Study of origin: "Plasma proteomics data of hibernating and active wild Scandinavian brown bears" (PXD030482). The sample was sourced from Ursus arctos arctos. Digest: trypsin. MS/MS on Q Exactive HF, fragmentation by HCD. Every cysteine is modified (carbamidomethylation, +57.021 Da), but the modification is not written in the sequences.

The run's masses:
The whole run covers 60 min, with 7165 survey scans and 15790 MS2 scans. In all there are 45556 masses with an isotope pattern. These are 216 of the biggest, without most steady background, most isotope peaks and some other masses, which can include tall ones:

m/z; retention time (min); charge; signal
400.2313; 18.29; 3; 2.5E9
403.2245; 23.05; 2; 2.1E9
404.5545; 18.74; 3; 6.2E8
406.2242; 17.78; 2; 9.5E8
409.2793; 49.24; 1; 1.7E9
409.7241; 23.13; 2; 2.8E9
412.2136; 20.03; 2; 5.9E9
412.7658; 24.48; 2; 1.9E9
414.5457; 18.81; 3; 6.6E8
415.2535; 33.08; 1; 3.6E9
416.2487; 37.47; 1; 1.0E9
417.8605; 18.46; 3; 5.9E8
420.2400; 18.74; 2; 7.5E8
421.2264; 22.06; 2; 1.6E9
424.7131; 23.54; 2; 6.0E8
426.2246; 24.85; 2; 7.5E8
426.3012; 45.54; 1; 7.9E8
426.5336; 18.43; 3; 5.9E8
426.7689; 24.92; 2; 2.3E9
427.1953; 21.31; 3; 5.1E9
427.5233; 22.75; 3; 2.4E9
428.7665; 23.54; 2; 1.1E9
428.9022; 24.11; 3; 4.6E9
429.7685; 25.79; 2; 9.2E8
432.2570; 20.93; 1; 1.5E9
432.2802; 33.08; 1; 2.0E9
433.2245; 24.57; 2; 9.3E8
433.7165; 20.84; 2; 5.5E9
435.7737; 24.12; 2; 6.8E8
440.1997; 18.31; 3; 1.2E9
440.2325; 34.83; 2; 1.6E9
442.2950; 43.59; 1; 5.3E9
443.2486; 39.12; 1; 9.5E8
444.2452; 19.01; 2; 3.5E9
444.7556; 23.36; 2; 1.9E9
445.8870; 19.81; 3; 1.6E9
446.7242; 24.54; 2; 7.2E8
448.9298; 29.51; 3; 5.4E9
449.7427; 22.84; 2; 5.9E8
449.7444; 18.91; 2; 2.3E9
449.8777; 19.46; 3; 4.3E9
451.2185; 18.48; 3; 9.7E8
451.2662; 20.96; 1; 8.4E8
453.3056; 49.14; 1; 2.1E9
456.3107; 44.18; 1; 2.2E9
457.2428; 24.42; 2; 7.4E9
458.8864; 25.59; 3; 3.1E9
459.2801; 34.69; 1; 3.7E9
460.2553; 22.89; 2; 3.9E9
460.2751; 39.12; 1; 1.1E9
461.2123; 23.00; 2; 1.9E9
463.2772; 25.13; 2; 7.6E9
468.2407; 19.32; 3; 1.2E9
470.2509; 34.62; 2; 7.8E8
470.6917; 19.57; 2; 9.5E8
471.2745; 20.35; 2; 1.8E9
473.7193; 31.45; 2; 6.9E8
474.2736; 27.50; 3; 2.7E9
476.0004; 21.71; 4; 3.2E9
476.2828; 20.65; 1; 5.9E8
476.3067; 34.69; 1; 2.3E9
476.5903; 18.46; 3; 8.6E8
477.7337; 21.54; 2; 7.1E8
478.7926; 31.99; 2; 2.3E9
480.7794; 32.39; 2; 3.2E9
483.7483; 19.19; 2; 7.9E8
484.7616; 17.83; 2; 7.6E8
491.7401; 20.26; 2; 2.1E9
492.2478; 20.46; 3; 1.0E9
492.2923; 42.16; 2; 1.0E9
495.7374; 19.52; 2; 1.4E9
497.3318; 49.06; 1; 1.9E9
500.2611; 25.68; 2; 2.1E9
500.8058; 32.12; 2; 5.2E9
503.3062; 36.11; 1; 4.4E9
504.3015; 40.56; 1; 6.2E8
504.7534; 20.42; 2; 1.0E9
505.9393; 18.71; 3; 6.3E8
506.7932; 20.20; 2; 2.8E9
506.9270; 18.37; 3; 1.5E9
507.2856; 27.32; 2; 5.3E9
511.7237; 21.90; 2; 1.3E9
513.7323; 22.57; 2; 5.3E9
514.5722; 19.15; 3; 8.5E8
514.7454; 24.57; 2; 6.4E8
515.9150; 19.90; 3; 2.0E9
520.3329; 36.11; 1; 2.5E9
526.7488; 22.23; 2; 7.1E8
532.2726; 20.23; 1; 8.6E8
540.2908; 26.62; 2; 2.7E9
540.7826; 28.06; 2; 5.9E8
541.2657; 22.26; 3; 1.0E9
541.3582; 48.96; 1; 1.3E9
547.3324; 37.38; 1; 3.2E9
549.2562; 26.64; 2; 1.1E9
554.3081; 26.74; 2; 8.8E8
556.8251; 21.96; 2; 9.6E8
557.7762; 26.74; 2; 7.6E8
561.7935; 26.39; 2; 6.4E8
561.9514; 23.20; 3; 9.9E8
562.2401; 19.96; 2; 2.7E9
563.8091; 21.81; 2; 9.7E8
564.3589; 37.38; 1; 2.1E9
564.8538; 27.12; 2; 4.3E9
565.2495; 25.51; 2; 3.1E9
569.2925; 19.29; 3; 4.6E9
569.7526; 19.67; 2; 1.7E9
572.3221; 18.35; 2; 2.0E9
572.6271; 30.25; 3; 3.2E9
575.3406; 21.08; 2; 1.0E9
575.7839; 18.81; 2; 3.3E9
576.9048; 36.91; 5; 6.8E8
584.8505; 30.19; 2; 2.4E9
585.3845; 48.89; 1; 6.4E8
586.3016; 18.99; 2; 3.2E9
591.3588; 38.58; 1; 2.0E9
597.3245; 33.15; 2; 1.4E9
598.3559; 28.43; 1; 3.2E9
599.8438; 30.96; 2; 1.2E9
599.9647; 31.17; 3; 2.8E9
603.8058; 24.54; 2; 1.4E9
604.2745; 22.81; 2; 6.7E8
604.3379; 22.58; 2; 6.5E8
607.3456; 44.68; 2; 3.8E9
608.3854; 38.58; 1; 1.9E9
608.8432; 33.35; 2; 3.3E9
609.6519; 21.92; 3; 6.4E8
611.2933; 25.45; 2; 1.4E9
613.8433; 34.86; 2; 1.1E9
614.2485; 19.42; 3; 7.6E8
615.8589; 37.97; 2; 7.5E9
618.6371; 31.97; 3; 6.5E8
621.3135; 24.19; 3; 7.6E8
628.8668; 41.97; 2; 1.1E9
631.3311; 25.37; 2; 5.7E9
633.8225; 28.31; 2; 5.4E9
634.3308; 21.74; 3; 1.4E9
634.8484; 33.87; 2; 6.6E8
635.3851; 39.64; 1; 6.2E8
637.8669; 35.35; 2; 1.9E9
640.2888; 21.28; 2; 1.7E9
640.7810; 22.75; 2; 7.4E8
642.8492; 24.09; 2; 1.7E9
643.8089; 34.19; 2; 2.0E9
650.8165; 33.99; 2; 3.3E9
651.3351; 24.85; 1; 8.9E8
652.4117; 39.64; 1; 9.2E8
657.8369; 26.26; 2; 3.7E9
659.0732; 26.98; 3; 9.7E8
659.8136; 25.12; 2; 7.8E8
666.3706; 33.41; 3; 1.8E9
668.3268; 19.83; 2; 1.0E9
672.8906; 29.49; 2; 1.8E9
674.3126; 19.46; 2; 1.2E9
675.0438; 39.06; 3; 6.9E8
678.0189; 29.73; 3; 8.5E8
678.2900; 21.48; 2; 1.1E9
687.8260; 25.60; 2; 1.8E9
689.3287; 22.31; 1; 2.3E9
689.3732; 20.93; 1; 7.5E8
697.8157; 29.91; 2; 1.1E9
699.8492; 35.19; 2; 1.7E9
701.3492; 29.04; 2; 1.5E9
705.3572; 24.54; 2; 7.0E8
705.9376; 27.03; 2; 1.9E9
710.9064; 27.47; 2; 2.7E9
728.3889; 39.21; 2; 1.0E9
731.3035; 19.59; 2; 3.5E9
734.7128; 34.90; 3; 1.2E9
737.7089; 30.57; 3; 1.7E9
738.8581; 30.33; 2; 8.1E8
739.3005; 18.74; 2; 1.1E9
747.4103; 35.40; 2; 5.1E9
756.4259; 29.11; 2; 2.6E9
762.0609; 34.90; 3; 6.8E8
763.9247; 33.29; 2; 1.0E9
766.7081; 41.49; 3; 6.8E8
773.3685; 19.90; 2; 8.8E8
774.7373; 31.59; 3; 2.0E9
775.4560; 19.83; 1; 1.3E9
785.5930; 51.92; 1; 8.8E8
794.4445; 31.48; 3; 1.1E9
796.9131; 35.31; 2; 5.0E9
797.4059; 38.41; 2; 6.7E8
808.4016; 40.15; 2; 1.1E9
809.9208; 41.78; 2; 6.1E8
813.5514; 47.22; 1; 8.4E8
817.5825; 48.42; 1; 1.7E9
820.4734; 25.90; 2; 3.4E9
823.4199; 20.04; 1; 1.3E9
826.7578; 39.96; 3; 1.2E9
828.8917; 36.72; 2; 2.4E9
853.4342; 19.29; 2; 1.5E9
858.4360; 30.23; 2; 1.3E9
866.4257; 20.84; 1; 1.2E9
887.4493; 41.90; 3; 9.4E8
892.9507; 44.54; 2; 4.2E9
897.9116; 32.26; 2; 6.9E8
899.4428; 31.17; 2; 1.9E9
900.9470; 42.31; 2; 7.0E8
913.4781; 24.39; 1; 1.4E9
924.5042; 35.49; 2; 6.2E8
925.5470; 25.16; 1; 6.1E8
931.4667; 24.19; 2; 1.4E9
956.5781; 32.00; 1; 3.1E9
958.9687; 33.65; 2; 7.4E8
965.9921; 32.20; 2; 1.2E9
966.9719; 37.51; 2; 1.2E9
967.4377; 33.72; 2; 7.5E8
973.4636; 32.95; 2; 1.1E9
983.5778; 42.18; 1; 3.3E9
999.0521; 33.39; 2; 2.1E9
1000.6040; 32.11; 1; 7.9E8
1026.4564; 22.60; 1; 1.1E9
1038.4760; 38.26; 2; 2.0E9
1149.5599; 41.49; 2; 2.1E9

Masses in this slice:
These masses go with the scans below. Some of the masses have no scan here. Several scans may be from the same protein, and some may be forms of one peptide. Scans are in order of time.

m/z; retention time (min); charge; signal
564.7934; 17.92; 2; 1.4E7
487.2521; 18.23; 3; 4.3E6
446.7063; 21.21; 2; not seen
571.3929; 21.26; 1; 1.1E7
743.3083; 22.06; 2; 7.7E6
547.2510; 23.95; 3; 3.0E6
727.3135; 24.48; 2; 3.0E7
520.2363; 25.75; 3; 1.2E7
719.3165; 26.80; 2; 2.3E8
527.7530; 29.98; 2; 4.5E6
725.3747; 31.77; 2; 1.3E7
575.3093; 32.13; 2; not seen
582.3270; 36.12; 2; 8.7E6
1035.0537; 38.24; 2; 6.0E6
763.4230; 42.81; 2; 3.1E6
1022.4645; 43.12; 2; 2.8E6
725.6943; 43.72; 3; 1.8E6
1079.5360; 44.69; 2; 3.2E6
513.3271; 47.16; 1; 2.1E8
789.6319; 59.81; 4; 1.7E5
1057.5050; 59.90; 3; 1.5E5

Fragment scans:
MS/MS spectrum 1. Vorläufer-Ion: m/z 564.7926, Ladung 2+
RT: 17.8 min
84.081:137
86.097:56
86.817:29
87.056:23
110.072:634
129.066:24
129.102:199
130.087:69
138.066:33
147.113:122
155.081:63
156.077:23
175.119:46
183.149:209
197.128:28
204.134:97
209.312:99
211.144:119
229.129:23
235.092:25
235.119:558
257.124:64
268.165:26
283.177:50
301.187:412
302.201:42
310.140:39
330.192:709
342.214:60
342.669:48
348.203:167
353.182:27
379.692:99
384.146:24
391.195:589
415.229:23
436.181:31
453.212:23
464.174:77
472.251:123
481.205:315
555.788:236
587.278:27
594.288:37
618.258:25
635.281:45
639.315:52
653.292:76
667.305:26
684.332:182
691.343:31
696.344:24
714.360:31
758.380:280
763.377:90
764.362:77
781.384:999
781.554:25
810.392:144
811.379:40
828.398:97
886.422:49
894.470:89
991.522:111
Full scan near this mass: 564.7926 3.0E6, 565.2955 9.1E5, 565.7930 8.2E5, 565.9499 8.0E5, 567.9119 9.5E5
Fragment matches:
147.113	y_1
204.134	y_2
301.187	y_3
415.229	y_4
472.251	y_5
587.278	y_6
684.332	y_7
342.669	y_7^2
781.384	y_8
391.195	y_8^2
894.470	y_9
991.522	y_10
235.119	b_2
348.203	b_3
714.360	b_7
828.398	b_8
129.102	y_1-18
130.087	y_1-17
283.177	y_3-18
667.305	y_7-17
763.377	y_8-18
764.362	y_8-17
330.192	b_3-18
696.344	b_7-18
810.392	b_8-18
811.379	b_8-17
555.788	precursor-18^2
155.081	int. PG
183.149	int. PL-28
211.144	int. PL
310.140	int. PPD
481.205	int. PPDGN
84.081	imm K-17
86.097	imm L/I
87.056	imm N
110.072	imm H
First choice: HPLPPDGNPGK
How sure: 99%
Protein: Hemopexin (HPX, A0A452SJY2, Ursus americanus)

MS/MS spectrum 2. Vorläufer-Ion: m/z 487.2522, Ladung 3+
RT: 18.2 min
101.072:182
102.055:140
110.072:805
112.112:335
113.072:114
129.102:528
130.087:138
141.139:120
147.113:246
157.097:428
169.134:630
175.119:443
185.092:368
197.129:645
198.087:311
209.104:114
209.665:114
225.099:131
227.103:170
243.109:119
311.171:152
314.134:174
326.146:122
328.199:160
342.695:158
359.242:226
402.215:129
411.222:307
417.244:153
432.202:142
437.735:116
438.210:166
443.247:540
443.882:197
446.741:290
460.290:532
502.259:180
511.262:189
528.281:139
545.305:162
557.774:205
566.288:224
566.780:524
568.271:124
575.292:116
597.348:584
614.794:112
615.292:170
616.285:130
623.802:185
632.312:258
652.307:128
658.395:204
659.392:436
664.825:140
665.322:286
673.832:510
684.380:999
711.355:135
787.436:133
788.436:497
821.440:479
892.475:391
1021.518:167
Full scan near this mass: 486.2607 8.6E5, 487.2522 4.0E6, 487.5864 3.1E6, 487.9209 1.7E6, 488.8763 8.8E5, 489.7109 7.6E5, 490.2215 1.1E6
Fragment matches:
175.119	y_1
359.242	y_3
460.290	y_4
597.348	y_5
684.380	y_6
342.695	y_6^2
821.440	y_7
411.222	y_7^2
892.475	y_8
446.741	y_8^2
1021.518	y_9
511.262	y_9^2
575.292	y_10^2
632.312	y_11^2
197.129	b_2
311.171	b_3
568.271	b_5
432.202	b_8^2
402.215	y_7-18^2
437.735	y_8-18^2
502.259	y_9-18^2
566.288	y_10-18^2
566.780	y_10-17^2
623.802	y_11-17^2
652.307	y_12-17^2
112.112	a_1
169.134	a_2
209.104	int. AH
225.099	int. HS
243.109	int. NQ
326.146	int. SHT
101.072	imm Q
102.055	imm E
110.072	imm H
First choice: [Delta:H(2)C(2)]-LGNQEAHSHTALR
How sure: 45%
Protein: Serpin family F member 2 (SERPINF2, A0A452RKW1, Ursus americanus), if the peptide is right

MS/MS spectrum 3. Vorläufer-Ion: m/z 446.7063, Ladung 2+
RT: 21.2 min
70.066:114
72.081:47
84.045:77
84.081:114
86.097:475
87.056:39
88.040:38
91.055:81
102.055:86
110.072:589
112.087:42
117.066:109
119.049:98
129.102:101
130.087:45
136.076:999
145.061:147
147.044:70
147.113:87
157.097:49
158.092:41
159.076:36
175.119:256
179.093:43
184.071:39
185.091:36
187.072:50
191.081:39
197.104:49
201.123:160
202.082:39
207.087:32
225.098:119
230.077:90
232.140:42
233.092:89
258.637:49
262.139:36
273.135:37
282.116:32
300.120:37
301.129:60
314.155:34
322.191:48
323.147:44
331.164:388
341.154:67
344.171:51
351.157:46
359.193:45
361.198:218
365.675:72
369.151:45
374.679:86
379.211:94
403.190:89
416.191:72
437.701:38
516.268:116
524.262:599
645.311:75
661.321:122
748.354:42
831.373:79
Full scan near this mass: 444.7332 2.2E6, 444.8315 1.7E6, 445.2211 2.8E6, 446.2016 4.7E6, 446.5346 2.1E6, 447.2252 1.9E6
Fragment matches:
175.119	y_1
361.198	y_2
524.262	y_3
661.321	y_4
331.164	y_4^2
748.354	y_5
374.679	y_5^2
403.190	y_6^2
145.061	b_2
369.151	b_4
158.092	y_1-17
344.171	y_2-17
365.675	y_5-18^2
117.066	a_2
437.701	precursor-18^2
197.104	int. SH-28
207.087	int. SH-18
225.098	int. SH
273.135	int. HY-28
301.129	int. HY
110.072	imm H
112.087	imm R-17
136.076	imm Y
First choice: SGSHYWR
How sure: 99%
Protein: Hemopexin (HPX, A0A452SJY2, Ursus americanus)

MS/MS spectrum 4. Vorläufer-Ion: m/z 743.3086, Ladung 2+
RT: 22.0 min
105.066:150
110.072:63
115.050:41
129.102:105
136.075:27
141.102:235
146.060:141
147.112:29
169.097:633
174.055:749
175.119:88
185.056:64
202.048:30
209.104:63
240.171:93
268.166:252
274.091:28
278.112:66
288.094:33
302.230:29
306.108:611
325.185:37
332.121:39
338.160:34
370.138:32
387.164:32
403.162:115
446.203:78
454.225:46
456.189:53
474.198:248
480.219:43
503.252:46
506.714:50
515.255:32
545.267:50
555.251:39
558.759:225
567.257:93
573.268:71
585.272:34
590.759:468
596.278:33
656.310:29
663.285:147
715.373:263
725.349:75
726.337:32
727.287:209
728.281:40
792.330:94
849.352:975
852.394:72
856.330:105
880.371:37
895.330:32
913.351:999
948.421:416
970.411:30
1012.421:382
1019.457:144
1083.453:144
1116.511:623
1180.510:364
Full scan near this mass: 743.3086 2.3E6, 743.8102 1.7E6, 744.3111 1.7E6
Fragment matches:
175.119	y_1
480.219	y_4
567.257	y_5
727.287	y_6
856.330	y_7
913.351	y_8
1012.421	y_9
506.714	y_9^2
1083.453	y_10
1180.510	y_11
590.759	y_11^2
306.108	b_2
403.162	b_3
474.198	b_4
573.268	b_5
663.285	y_6-64
792.330	y_7-64
849.352	y_8-64
948.421	y_9-64
1019.457	y_10-64
1116.511	y_11-64
558.759	y_11-64^2
288.094	b_2-18
456.189	b_4-18
278.112	a_2
446.203	a_4
268.166	int. PAV
325.185	int. PAVG
387.164	int. W[Dioxidation]PA
First choice: SW[Dioxidation]PAVGECSSAM[Oxidation]R
How sure: 90%
Protein: Hemopexin (HPX, A0A452SJY2, Ursus americanus)

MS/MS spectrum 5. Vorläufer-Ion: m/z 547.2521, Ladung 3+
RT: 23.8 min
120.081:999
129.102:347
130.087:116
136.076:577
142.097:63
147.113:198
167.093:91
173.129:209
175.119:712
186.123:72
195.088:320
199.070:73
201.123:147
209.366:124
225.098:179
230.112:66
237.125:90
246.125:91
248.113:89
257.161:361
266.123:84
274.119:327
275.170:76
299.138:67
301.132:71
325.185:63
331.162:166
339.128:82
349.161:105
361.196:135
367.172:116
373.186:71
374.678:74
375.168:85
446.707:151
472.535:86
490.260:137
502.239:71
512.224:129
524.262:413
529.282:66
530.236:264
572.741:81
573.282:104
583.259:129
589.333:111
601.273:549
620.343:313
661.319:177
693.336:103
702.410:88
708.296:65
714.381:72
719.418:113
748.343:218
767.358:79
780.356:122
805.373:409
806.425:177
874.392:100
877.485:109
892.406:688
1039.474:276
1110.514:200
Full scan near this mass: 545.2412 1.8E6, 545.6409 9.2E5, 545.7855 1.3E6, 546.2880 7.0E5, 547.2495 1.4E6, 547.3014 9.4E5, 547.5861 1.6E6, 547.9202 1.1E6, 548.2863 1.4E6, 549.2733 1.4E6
Relative to scan 3, the neutral mass is about 747.34 Da heavier. The peaks in common include that scan's y_1, y_2, y_3, y_4 and y_4^2.
Fragment matches:
175.119	y_1
361.196	y_2
524.262	y_3
661.319	y_4
331.162	y_4^2
805.373	y_6
1039.474	y_8
1110.514	y_9
195.088	b_2
266.123	b_3
367.172	b_4
530.236	b_5
601.273	b_6
748.343	b_7
374.678	b_7^2
446.707	b_9^2
248.113	b_3-18
349.161	b_4-18
512.224	b_5-18
583.259	b_6-18
874.392	b_9-18
167.093	a_2
502.239	a_5
573.282	a_6
225.098	int. SH
230.112	int. GAT
301.132	int. HY
120.081	imm F
136.076	imm Y
First choice: HGATYAFSGSHYWR
How sure: 99%
Protein: Hemopexin (HPX, A0A452SJY2, Ursus americanus)

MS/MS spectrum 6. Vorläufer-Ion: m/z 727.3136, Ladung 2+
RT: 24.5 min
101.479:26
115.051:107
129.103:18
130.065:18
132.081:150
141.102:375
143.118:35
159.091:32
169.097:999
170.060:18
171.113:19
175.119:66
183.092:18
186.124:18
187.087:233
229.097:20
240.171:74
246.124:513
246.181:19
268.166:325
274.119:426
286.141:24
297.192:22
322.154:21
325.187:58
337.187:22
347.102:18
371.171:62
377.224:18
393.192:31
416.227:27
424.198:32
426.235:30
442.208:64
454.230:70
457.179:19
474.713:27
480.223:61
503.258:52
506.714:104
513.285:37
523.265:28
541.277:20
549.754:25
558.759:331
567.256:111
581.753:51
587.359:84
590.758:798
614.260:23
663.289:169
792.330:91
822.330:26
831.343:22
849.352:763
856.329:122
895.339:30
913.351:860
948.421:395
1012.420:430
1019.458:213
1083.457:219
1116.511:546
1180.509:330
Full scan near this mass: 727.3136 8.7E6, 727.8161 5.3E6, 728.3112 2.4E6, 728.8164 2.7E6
Against scan 4, the neutral mass is about 31.99 Da lighter. Recurring here: scan 4's y_5, y_7, y_8, y_9, y_9^2, y_10, y_11 and y_11^2. Shifted by that mass: scan 4's b_2 to 274.119, b_3 to 371.171, b_4 to 442.208, b_5 to 541.277.
Fragment matches:
175.119	y_1
322.154	y_2
393.192	y_3
480.223	y_4
567.256	y_5
856.329	y_7
913.351	y_8
457.179	y_8^2
1012.420	y_9
506.714	y_9^2
1083.457	y_10
1180.509	y_11
590.758	y_11^2
274.119	b_2
371.171	b_3
442.208	b_4
541.277	b_5
416.227	y_4-64
503.258	y_5-64
663.289	y_6-64
792.330	y_7-64
849.352	y_8-64
895.339	y_8-18
948.421	y_9-64
474.713	y_9-64^2
1019.458	y_10-64
1116.511	y_11-64
558.759	y_11-64^2
581.753	y_11-18^2
424.198	b_4-18
523.265	b_5-18
246.124	a_2
513.285	a_5
141.102	int. PA-28
143.118	int. AV-28
169.097	int. PA
171.113	int. AV
268.166	int. PAV
286.141	int. VGE
325.187	int. PAVG
347.102	int. GEC
454.230	int. PAVGE
614.260	int. PAVGEC
159.091	imm W
First choice: SWPAVGECSSAM[Oxidation]R
How sure: 99%
Protein: Hemopexin (HPX, A0A452SJY2, Ursus americanus)

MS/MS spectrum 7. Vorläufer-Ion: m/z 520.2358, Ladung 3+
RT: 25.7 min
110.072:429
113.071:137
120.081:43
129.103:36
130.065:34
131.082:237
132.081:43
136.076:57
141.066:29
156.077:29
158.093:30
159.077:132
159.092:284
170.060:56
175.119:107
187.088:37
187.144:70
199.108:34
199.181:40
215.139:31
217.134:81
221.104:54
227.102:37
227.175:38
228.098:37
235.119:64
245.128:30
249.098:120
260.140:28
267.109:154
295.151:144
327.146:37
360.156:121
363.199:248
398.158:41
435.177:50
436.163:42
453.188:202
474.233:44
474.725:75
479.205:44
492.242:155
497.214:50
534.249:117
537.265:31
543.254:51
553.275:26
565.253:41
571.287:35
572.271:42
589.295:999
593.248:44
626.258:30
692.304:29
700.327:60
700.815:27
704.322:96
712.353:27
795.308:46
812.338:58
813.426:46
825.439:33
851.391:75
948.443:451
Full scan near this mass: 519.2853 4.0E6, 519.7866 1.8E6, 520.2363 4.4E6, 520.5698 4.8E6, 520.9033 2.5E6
Fragment matches:
175.119	y_1
363.199	y_3
492.242	y_4
589.295	y_5
295.151	y_5^2
704.322	y_6
851.391	y_7
948.443	y_8
474.725	y_8^2
543.254	y_9^2
700.815	y_11^2
159.077	b_2
158.093	y_1-17
474.233	y_4-18
571.287	y_5-18
572.271	y_5-17
534.249	y_9-18^2
692.304	y_11-17^2
141.066	b_2-18
327.146	b_3-18
593.248	b_5-18
131.082	a_2
199.108	int. PE-28
217.134	int. PF-28
227.102	int. PE
235.119	int. HP
245.128	int. PF
249.098	int. EH-18
267.109	int. EH
360.156	int. PFD
435.177	int. WEH-18
453.188	int. WEH
497.214	int. HPFD
110.072	imm H
120.081	imm F
159.092	imm W
First choice: GTWEHPFDPESTR
How sure: 99%
Protein: Corticosteroid-binding globulin (Serpina6, B2D1U1, Ursus arctos)

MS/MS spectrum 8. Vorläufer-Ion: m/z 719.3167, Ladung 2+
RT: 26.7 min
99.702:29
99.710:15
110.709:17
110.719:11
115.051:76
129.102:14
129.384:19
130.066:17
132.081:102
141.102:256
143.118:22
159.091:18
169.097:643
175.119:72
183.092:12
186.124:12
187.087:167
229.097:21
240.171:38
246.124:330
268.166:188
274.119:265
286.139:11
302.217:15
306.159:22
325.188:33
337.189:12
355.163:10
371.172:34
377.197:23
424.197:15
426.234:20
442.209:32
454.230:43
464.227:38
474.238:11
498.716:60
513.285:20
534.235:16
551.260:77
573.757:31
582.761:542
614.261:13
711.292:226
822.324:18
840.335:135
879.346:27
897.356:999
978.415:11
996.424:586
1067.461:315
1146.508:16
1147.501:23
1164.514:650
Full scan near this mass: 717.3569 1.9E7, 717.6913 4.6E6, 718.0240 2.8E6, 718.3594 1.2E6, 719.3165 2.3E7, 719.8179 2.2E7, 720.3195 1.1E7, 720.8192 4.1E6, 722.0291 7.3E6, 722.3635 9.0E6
Relative to scan 6, the neutral mass is about 15.99 Da lighter. Shared peaks include scan 6's b_2, b_3, b_4 and y_1. Shifted by that mass: scan 6's y_2 to 306.159, y_3 to 377.197, y_4 to 464.227, y_5 to 551.260, y_7 to 840.335.
Fragment matches:
175.119	y_1
306.159	y_2
377.197	y_3
464.227	y_4
551.260	y_5
711.292	y_6
840.335	y_7
897.356	y_8
996.424	y_9
498.716	y_9^2
1067.461	y_10
534.235	y_10^2
1164.514	y_11
582.761	y_11^2
274.119	b_2
371.172	b_3
442.209	b_4
822.324	y_7-18
879.346	y_8-18
978.415	y_9-18
1146.508	y_11-18
573.757	y_11-18^2
424.197	b_4-18
246.124	a_2
141.102	int. PA-28
169.097	int. PA
268.166	int. PAV
286.139	int. VGE
325.188	int. PAVG
454.230	int. PAVGE
614.261	int. PAVGEC
159.091	imm W
First choice: SWPAVGECSSAMR
How sure: 99%
Protein: Hemopexin (HPX, A0A452SJY2, Ursus americanus)

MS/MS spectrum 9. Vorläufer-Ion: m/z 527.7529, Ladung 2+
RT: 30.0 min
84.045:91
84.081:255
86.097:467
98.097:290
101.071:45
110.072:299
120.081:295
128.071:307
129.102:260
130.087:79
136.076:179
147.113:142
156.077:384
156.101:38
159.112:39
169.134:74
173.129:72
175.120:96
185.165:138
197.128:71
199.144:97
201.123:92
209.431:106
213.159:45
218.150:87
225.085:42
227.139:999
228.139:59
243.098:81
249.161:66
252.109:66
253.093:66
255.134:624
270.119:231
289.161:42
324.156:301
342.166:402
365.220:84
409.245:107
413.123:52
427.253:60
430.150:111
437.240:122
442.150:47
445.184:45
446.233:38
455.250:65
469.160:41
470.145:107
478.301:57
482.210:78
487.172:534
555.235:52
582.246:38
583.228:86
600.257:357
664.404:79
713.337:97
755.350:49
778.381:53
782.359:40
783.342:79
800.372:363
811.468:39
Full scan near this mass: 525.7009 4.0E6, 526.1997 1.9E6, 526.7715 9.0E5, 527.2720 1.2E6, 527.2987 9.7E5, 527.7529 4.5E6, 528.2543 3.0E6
Fragment matches:
156.077	y_1
270.119	y_2
430.150	y_3
487.172	y_4
600.257	y_5
713.337	y_6
800.372	y_7
255.134	b_2
342.166	b_3
455.250	b_4
252.109	y_2-18
253.093	y_2-17
413.123	y_3-17
469.160	y_4-18
470.145	y_4-17
583.228	y_5-17
782.359	y_7-18
783.342	y_7-17
324.156	b_3-18
437.240	b_4-18
98.097	a_1
227.139	a_2
427.253	a_4
173.129	int. SL-28
201.123	int. SL
445.184	int. LGCN
84.045	imm E-18
86.097	imm L/I
110.072	imm H
First choice: [Delta:H(2)C(2)]-VESLLGCNH
How sure: 90%
Protein: Hemopexin (HPX, A0A452SJY2, Ursus americanus)

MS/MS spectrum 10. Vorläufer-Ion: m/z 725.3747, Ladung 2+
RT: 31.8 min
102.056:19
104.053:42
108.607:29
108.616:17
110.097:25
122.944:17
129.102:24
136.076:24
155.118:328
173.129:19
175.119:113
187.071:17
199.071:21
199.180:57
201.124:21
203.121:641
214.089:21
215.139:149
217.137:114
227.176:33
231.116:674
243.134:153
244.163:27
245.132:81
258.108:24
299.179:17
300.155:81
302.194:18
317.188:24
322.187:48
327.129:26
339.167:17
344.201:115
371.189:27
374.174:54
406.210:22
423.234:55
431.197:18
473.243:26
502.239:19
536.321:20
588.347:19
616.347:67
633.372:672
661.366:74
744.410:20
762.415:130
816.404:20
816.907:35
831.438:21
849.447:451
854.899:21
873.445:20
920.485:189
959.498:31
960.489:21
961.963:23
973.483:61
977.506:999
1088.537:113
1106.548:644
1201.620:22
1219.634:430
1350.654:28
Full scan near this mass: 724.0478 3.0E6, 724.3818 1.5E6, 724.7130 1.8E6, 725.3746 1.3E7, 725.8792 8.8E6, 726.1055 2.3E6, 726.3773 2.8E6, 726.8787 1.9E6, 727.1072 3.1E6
Fragment matches:
175.119	y_1
322.187	y_2
423.234	y_3
536.321	y_4
633.372	y_5
762.415	y_6
849.447	y_7
920.485	y_8
977.506	y_9
1106.548	y_10
1219.634	y_11
231.116	b_2
344.201	b_3
473.243	b_4
406.210	y_3-17
616.347	y_5-17
744.410	y_6-18
831.438	y_7-18
959.498	y_9-18
1088.537	y_10-18
1201.620	y_11-18
203.121	a_2
187.071	int. EG
215.139	int. LT
217.137	int. ML-28
243.134	int. LE
245.132	int. ML
258.108	int. EGA
300.155	int. LEG
374.174	int. MLE
431.197	int. MLEG
102.056	imm E
104.053	imm M
First choice: VMLEGASEPLTFR
How sure: 99%
Protein: Corticosteroid-binding globulin (Serpina6, B2D1U1, Ursus arctos)

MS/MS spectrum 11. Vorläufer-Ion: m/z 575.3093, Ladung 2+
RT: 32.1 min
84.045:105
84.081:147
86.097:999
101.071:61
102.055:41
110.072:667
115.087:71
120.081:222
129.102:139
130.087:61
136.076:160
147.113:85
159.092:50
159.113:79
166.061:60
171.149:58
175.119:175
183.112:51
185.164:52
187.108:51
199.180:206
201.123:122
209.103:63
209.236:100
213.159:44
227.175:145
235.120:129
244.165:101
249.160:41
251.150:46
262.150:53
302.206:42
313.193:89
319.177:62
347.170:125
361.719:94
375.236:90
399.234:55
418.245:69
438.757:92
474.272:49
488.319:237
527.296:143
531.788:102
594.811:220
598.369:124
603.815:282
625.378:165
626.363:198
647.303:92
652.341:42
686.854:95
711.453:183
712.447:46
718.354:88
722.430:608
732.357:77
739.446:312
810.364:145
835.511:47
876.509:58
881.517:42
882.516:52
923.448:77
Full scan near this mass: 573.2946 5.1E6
Fragment matches:
175.119	y_1
262.150	y_2
375.236	y_3
488.319	y_4
625.378	y_5
313.193	y_5^2
722.430	y_6
361.719	y_6^2
835.511	y_7
86.097	imm L/I
110.072	imm H
First choice: GPCLPHLLSR
How sure: 90%
Protein: Serpin family F member 2 (SERPINF2, A0A452RKW1, Ursus americanus)

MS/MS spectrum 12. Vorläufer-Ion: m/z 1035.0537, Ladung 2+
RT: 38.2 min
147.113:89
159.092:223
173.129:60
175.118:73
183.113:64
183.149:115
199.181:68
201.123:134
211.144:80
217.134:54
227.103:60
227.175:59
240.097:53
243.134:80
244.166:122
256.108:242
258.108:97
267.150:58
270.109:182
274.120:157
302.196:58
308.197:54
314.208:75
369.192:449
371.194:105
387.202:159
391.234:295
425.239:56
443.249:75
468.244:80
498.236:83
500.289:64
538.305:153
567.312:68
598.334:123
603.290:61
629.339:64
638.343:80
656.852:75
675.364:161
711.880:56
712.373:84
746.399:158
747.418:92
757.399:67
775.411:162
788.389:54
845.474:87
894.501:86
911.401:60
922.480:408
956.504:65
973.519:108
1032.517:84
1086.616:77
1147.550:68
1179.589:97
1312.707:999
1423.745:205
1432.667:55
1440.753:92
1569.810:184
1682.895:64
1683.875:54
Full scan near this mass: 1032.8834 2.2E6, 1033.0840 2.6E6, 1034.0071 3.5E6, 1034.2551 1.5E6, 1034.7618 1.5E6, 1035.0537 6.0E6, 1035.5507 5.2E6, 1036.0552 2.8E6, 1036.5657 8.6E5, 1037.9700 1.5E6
Fragment matches:
147.113	y_1
391.234	y_3
538.305	y_4
675.364	y_5
746.399	y_6
845.474	y_7
973.519	y_8
1086.616	y_9
1312.707	y_11
656.852	y_11^2
1440.753	y_12
1569.810	y_13
1682.895	y_14
274.120	b_2
387.202	b_3
500.289	b_4
629.339	b_5
757.399	b_6
956.504	y_8-17
1423.745	y_12-17
711.880	y_12-18^2
712.373	y_12-17^2
256.108	b_2-18
369.192	b_3-18
173.129	int. SL-28
183.113	int. SL-18
199.181	int. LL-28
201.123	int. SL
227.103	int. PE
227.175	int. LL
240.097	int. EQ-18
243.134	int. LE
258.108	int. EQ
314.208	int. SLL
371.194	int. LEQ
443.249	int. SLLE
468.244	int. LEQP
567.312	int. PEIQV
159.092	imm W
First choice: WSLLEQPEIQVAHFPFK
How sure: 90%
Protein: Serpin family F member 2 (SERPINF2, A0A452RKW1, Ursus americanus)

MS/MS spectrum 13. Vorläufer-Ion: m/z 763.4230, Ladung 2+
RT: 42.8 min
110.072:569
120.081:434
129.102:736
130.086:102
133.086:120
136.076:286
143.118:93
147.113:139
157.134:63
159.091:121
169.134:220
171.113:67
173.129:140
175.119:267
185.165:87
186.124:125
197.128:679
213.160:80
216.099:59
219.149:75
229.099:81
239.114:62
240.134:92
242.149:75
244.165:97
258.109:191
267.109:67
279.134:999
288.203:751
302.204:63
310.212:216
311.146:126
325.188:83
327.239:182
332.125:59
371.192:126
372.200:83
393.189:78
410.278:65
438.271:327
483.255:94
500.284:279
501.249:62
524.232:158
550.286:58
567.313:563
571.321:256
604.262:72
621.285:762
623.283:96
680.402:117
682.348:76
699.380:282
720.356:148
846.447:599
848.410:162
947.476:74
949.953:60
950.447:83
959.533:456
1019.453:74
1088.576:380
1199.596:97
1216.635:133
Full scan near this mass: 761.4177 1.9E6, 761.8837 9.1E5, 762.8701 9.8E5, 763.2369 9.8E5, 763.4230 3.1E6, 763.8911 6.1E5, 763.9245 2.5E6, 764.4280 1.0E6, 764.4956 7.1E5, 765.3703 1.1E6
Fragment matches:
175.119	y_1
288.203	y_2
500.284	y_4
571.321	y_5
699.380	y_6
846.447	y_7
959.533	y_8
1088.576	y_9
1216.635	y_10
197.128	b_2
310.212	b_3
438.271	b_4
567.313	b_5
680.402	b_6
483.255	y_4-17
682.348	y_6-17
550.286	b_5-17
169.134	a_2
410.278	a_4
143.118	int. GL-28
171.113	int. GL
242.149	int. LQ
258.109	int. QE
371.192	int. LQE
120.081	imm F
First choice: [Delta:H(2)C(2)]-LGLQELFQAPDLR
How sure: 85%
Protein: Serpin family F member 2 (SERPINF2, A0A452RKW1, Ursus americanus)

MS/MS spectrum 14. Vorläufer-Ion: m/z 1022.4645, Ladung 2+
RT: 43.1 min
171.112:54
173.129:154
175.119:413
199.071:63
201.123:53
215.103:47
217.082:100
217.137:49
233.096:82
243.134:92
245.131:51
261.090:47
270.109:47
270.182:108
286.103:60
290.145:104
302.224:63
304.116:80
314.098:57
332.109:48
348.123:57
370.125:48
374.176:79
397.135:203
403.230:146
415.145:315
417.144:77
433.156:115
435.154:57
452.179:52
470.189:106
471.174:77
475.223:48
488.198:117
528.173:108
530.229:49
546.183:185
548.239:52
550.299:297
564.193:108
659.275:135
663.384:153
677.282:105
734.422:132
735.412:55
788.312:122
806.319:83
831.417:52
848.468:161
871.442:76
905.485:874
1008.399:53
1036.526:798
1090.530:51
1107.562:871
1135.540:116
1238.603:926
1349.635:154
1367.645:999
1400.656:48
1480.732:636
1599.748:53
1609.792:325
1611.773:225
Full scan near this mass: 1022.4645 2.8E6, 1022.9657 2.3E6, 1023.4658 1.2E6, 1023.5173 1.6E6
Fragment matches:
175.119	y_1
290.145	y_2
403.230	y_3
550.299	y_4
663.384	y_5
734.422	y_6
848.468	y_7
905.485	y_8
1036.526	y_9
1107.562	y_10
1238.603	y_11
1367.645	y_12
1480.732	y_13
1611.773	y_14
217.082	b_2
332.109	b_3
433.156	b_4
564.193	b_5
677.282	b_6
806.319	b_7
1008.399	b_9
1090.530	y_10-17
1349.635	y_12-18
199.071	b_2-18
314.098	b_3-18
415.145	b_4-18
546.183	b_5-18
659.275	b_6-18
788.312	b_7-18
304.116	a_3
217.137	int. ML-28
233.096	int. TM
243.134	int. LE
245.131	int. ML
261.090	int. EM
348.123	int. DTM
374.176	int. MLE
435.154	int. SDTM
475.223	int. TMLE
First choice: ESDTMLEMAMGNALFLDR
How sure: 99%
Protein: Corticosteroid-binding globulin (Serpina6, B2D1U1, Ursus arctos)

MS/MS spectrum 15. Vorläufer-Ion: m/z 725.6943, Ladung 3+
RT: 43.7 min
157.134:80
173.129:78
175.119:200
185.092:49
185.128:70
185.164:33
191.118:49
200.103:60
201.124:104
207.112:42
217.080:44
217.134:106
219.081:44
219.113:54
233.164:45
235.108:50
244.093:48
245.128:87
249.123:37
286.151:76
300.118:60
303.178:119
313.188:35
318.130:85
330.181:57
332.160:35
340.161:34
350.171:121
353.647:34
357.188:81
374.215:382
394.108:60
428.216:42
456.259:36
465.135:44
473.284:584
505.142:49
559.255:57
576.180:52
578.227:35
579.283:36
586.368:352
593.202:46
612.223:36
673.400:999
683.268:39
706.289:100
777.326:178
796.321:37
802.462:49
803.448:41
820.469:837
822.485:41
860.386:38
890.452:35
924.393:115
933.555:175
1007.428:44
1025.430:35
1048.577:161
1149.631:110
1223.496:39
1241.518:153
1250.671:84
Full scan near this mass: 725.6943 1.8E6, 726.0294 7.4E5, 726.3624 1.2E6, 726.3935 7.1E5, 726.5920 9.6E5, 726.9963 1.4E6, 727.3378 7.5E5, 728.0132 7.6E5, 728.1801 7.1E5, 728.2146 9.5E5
Fragment matches:
175.119	y_1
303.178	y_2
374.215	y_3
473.284	y_4
586.368	y_5
673.400	y_6
820.469	y_7
933.555	y_8
1048.577	y_9
1149.631	y_10
1250.671	y_11
185.128	b_2
313.188	b_3
428.216	b_4
559.255	b_5
706.289	b_6
777.326	b_7
924.393	b_8
1241.518	b_11
286.151	y_2-17
357.188	y_3-17
456.259	y_4-17
802.462	y_7-18
803.448	y_7-17
1007.428	b_9-18
1223.496	b_11-18
157.134	a_2
173.129	int. SL-28
191.118	int. AF-28
200.103	int. AQ
201.124	int. SL
207.112	int. FS-28
217.080	int. TD
219.081	int. M[Oxidation]A
219.113	int. AF
235.108	int. FS
244.093	int. QD
249.123	int. FT
300.118	int. TTD-18
318.130	int. TTD
332.160	int. FTT-18
350.171	int. FTT
394.108	int. DMM[Oxidation]
First choice: LAQDMM[Oxidation]AFTTDLFSLVAQR at M+1
How sure: 95%
Protein: Serpin family F member 2 (SERPINF2, A0A452RKW1, Ursus americanus)

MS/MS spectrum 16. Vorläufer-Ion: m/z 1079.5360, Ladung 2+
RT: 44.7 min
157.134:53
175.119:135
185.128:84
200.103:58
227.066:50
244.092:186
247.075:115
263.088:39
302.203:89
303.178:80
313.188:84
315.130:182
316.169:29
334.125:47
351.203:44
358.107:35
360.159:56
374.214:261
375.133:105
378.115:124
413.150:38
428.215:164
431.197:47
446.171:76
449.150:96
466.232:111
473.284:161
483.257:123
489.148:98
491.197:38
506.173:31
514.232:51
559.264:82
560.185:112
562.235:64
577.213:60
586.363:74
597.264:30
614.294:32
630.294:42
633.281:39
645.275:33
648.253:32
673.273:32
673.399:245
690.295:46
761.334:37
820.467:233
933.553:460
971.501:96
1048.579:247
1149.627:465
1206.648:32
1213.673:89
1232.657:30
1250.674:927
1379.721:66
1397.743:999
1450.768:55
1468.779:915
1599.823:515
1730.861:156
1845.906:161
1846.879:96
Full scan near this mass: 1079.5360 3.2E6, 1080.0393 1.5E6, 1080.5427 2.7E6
Fragment matches:
175.119	y_1
303.178	y_2
374.214	y_3
473.284	y_4
586.363	y_5
673.399	y_6
820.467	y_7
933.553	y_8
1048.579	y_9
1149.627	y_10
1250.674	y_11
1397.743	y_12
1468.779	y_13
1599.823	y_14
1730.861	y_15
185.128	b_2
313.188	b_3
428.215	b_4
690.295	b_6
761.334	b_7
1232.657	y_11-18
1379.721	y_12-18
1450.768	y_13-18
673.273	b_6-17
157.134	a_2
200.103	int. AQ
244.092	int. QD
247.075	int. DM
263.088	int. MM
315.130	int. AQD
334.125	int. MMA
375.133	int. QDM
378.115	int. DMM
446.171	int. AQDM
449.150	int. DMMA
506.173	int. QDMM
First choice: LAQDMMAFTTDLFSLVAQR
How sure: 99%
Protein: Serpin family F member 2 (SERPINF2, A0A452RKW1, Ursus americanus)

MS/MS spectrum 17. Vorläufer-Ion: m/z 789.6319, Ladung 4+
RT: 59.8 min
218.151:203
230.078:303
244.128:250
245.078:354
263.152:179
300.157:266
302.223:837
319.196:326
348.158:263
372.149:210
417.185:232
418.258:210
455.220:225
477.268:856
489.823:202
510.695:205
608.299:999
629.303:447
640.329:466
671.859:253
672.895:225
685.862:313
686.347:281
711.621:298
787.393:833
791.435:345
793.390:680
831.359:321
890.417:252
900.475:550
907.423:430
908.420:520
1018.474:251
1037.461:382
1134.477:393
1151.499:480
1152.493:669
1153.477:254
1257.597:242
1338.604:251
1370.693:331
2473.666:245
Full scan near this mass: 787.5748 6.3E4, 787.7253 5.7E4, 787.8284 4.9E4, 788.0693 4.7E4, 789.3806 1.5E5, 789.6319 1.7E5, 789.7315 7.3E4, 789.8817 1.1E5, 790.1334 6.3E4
Fragment matches:
218.151	y_2
319.196	y_3
477.268	y_5
608.299	y_6
793.390	y_8
907.423	y_9
1151.499	y_11
244.128	b_2
640.329	b_6
787.393	b_7
900.475	b_8
1257.597	b_11
629.303	b_11^2
1370.693	b_12
685.862	b_12^2
890.417	y_9-17
1018.474	y_10-18
1134.477	y_11-17
230.078	int. DN
245.078	int. DE
300.157	int. EGL
908.420	y_9+i
1152.493	y_11+i
First choice: KDPEGLFLQDNIVAEFSVDENGQMSATAK at M+2
How sure: 45%
Competing matches: KDPEGLFLQDNIVAEFSVDEN[Deamidated]GQMSATAK at M+1 (40%)
Deamidation and a 13C precursor both add about 1 Da.
Protein: Retinol-binding protein (RBP4, A0A8M1FFM9, Ursus maritimus)

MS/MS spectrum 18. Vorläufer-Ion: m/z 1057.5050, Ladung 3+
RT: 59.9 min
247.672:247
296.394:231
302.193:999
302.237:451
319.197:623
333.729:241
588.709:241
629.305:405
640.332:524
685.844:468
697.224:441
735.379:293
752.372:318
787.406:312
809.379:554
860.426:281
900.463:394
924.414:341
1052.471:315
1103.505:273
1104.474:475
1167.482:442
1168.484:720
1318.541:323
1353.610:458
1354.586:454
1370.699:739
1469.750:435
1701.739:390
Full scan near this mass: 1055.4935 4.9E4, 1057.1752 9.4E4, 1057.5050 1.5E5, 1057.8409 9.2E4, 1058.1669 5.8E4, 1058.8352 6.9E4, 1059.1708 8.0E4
Fragment matches:
319.197	y_3
752.372	y_7
809.379	y_8
924.414	y_9
1168.484	y_11
1354.586	y_13
1701.739	y_16
640.332	b_6
787.406	b_7
629.305	b_11^2
1370.699	b_12
685.844	b_12^2
1469.750	b_13
735.379	b_13^2
900.463	b_16-17^2
First choice: KDPEGLFLQDNIVAEFSVDEN[Deamidated]GQM[Oxidation]SATAK
How sure: 50%
Competing matches: KDPEGLFLQDNIVAEFSVDENGQM[Oxidation]SATAK at M+1 (40%)
Deamidation and a 13C precursor both add about 1 Da.
Protein: Retinol-binding protein (RBP4, A0A8M1FFM9, Ursus maritimus)

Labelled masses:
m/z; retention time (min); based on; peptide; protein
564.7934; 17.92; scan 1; HPLPPDGNPGK; HPX
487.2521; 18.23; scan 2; [Delta:H(2)C(2)]-LGNQEAHSHTALR (only a guess); SERPINF2, if the peptide is right
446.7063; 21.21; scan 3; SGSHYWR; HPX
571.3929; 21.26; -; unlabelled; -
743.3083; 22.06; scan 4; SW[Dioxidation]PAVGECSSAM[Oxidation]R; HPX
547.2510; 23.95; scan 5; HGATYAFSGSHYWR; HPX
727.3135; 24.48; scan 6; SWPAVGECSSAM[Oxidation]R; HPX
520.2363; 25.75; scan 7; GTWEHPFDPESTR; Serpina6
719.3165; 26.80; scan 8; SWPAVGECSSAMR; HPX
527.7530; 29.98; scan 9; [Delta:H(2)C(2)]-VESLLGCNH; HPX
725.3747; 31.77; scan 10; VMLEGASEPLTFR; Serpina6
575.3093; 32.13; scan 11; GPCLPHLLSR; SERPINF2
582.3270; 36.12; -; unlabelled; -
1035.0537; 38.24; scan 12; WSLLEQPEIQVAHFPFK; SERPINF2
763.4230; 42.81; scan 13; [Delta:H(2)C(2)]-LGLQELFQAPDLR; SERPINF2
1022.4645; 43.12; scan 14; ESDTMLEMAMGNALFLDR; Serpina6
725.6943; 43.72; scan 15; LAQDMM[Oxidation]AFTTDLFSLVAQR at M+1; SERPINF2
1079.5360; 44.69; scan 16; LAQDMMAFTTDLFSLVAQR; SERPINF2
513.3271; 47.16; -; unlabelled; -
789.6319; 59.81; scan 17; KDPEGLFLQDNIVAEFSVDENGQMSATAK at M+2 (uncertain); RBP4
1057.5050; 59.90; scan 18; KDPEGLFLQDNIVAEFSVDEN[Deamidated]GQM[Oxidation]SATAK (uncertain); RBP4

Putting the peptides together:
- Scans 1, 3, 4, 5, 6, 8 and 9: 5 peptides of Hemopexin (HPX, A0A452SJY2, Ursus americanus). These scans cover residues 24-34, 183-195, 273-286 and 456-464 of its 464 residues.
- Scans 7, 10 and 14: 3 peptides of Corticosteroid-binding globulin (Serpina6, B2D1U1, Ursus arctos). These scans cover residues 118-135, 205-217 and 366-378 of its 405 residues.
- Scans 11, 12, 13, 15 and 16: 4 peptides of Serpin family F member 2 (SERPINF2, A0A452RKW1, Ursus americanus). These scans cover residues 82-100, 141-150, 277-293 and 354-366 of its 491 residues. Scan 2 may belong here too.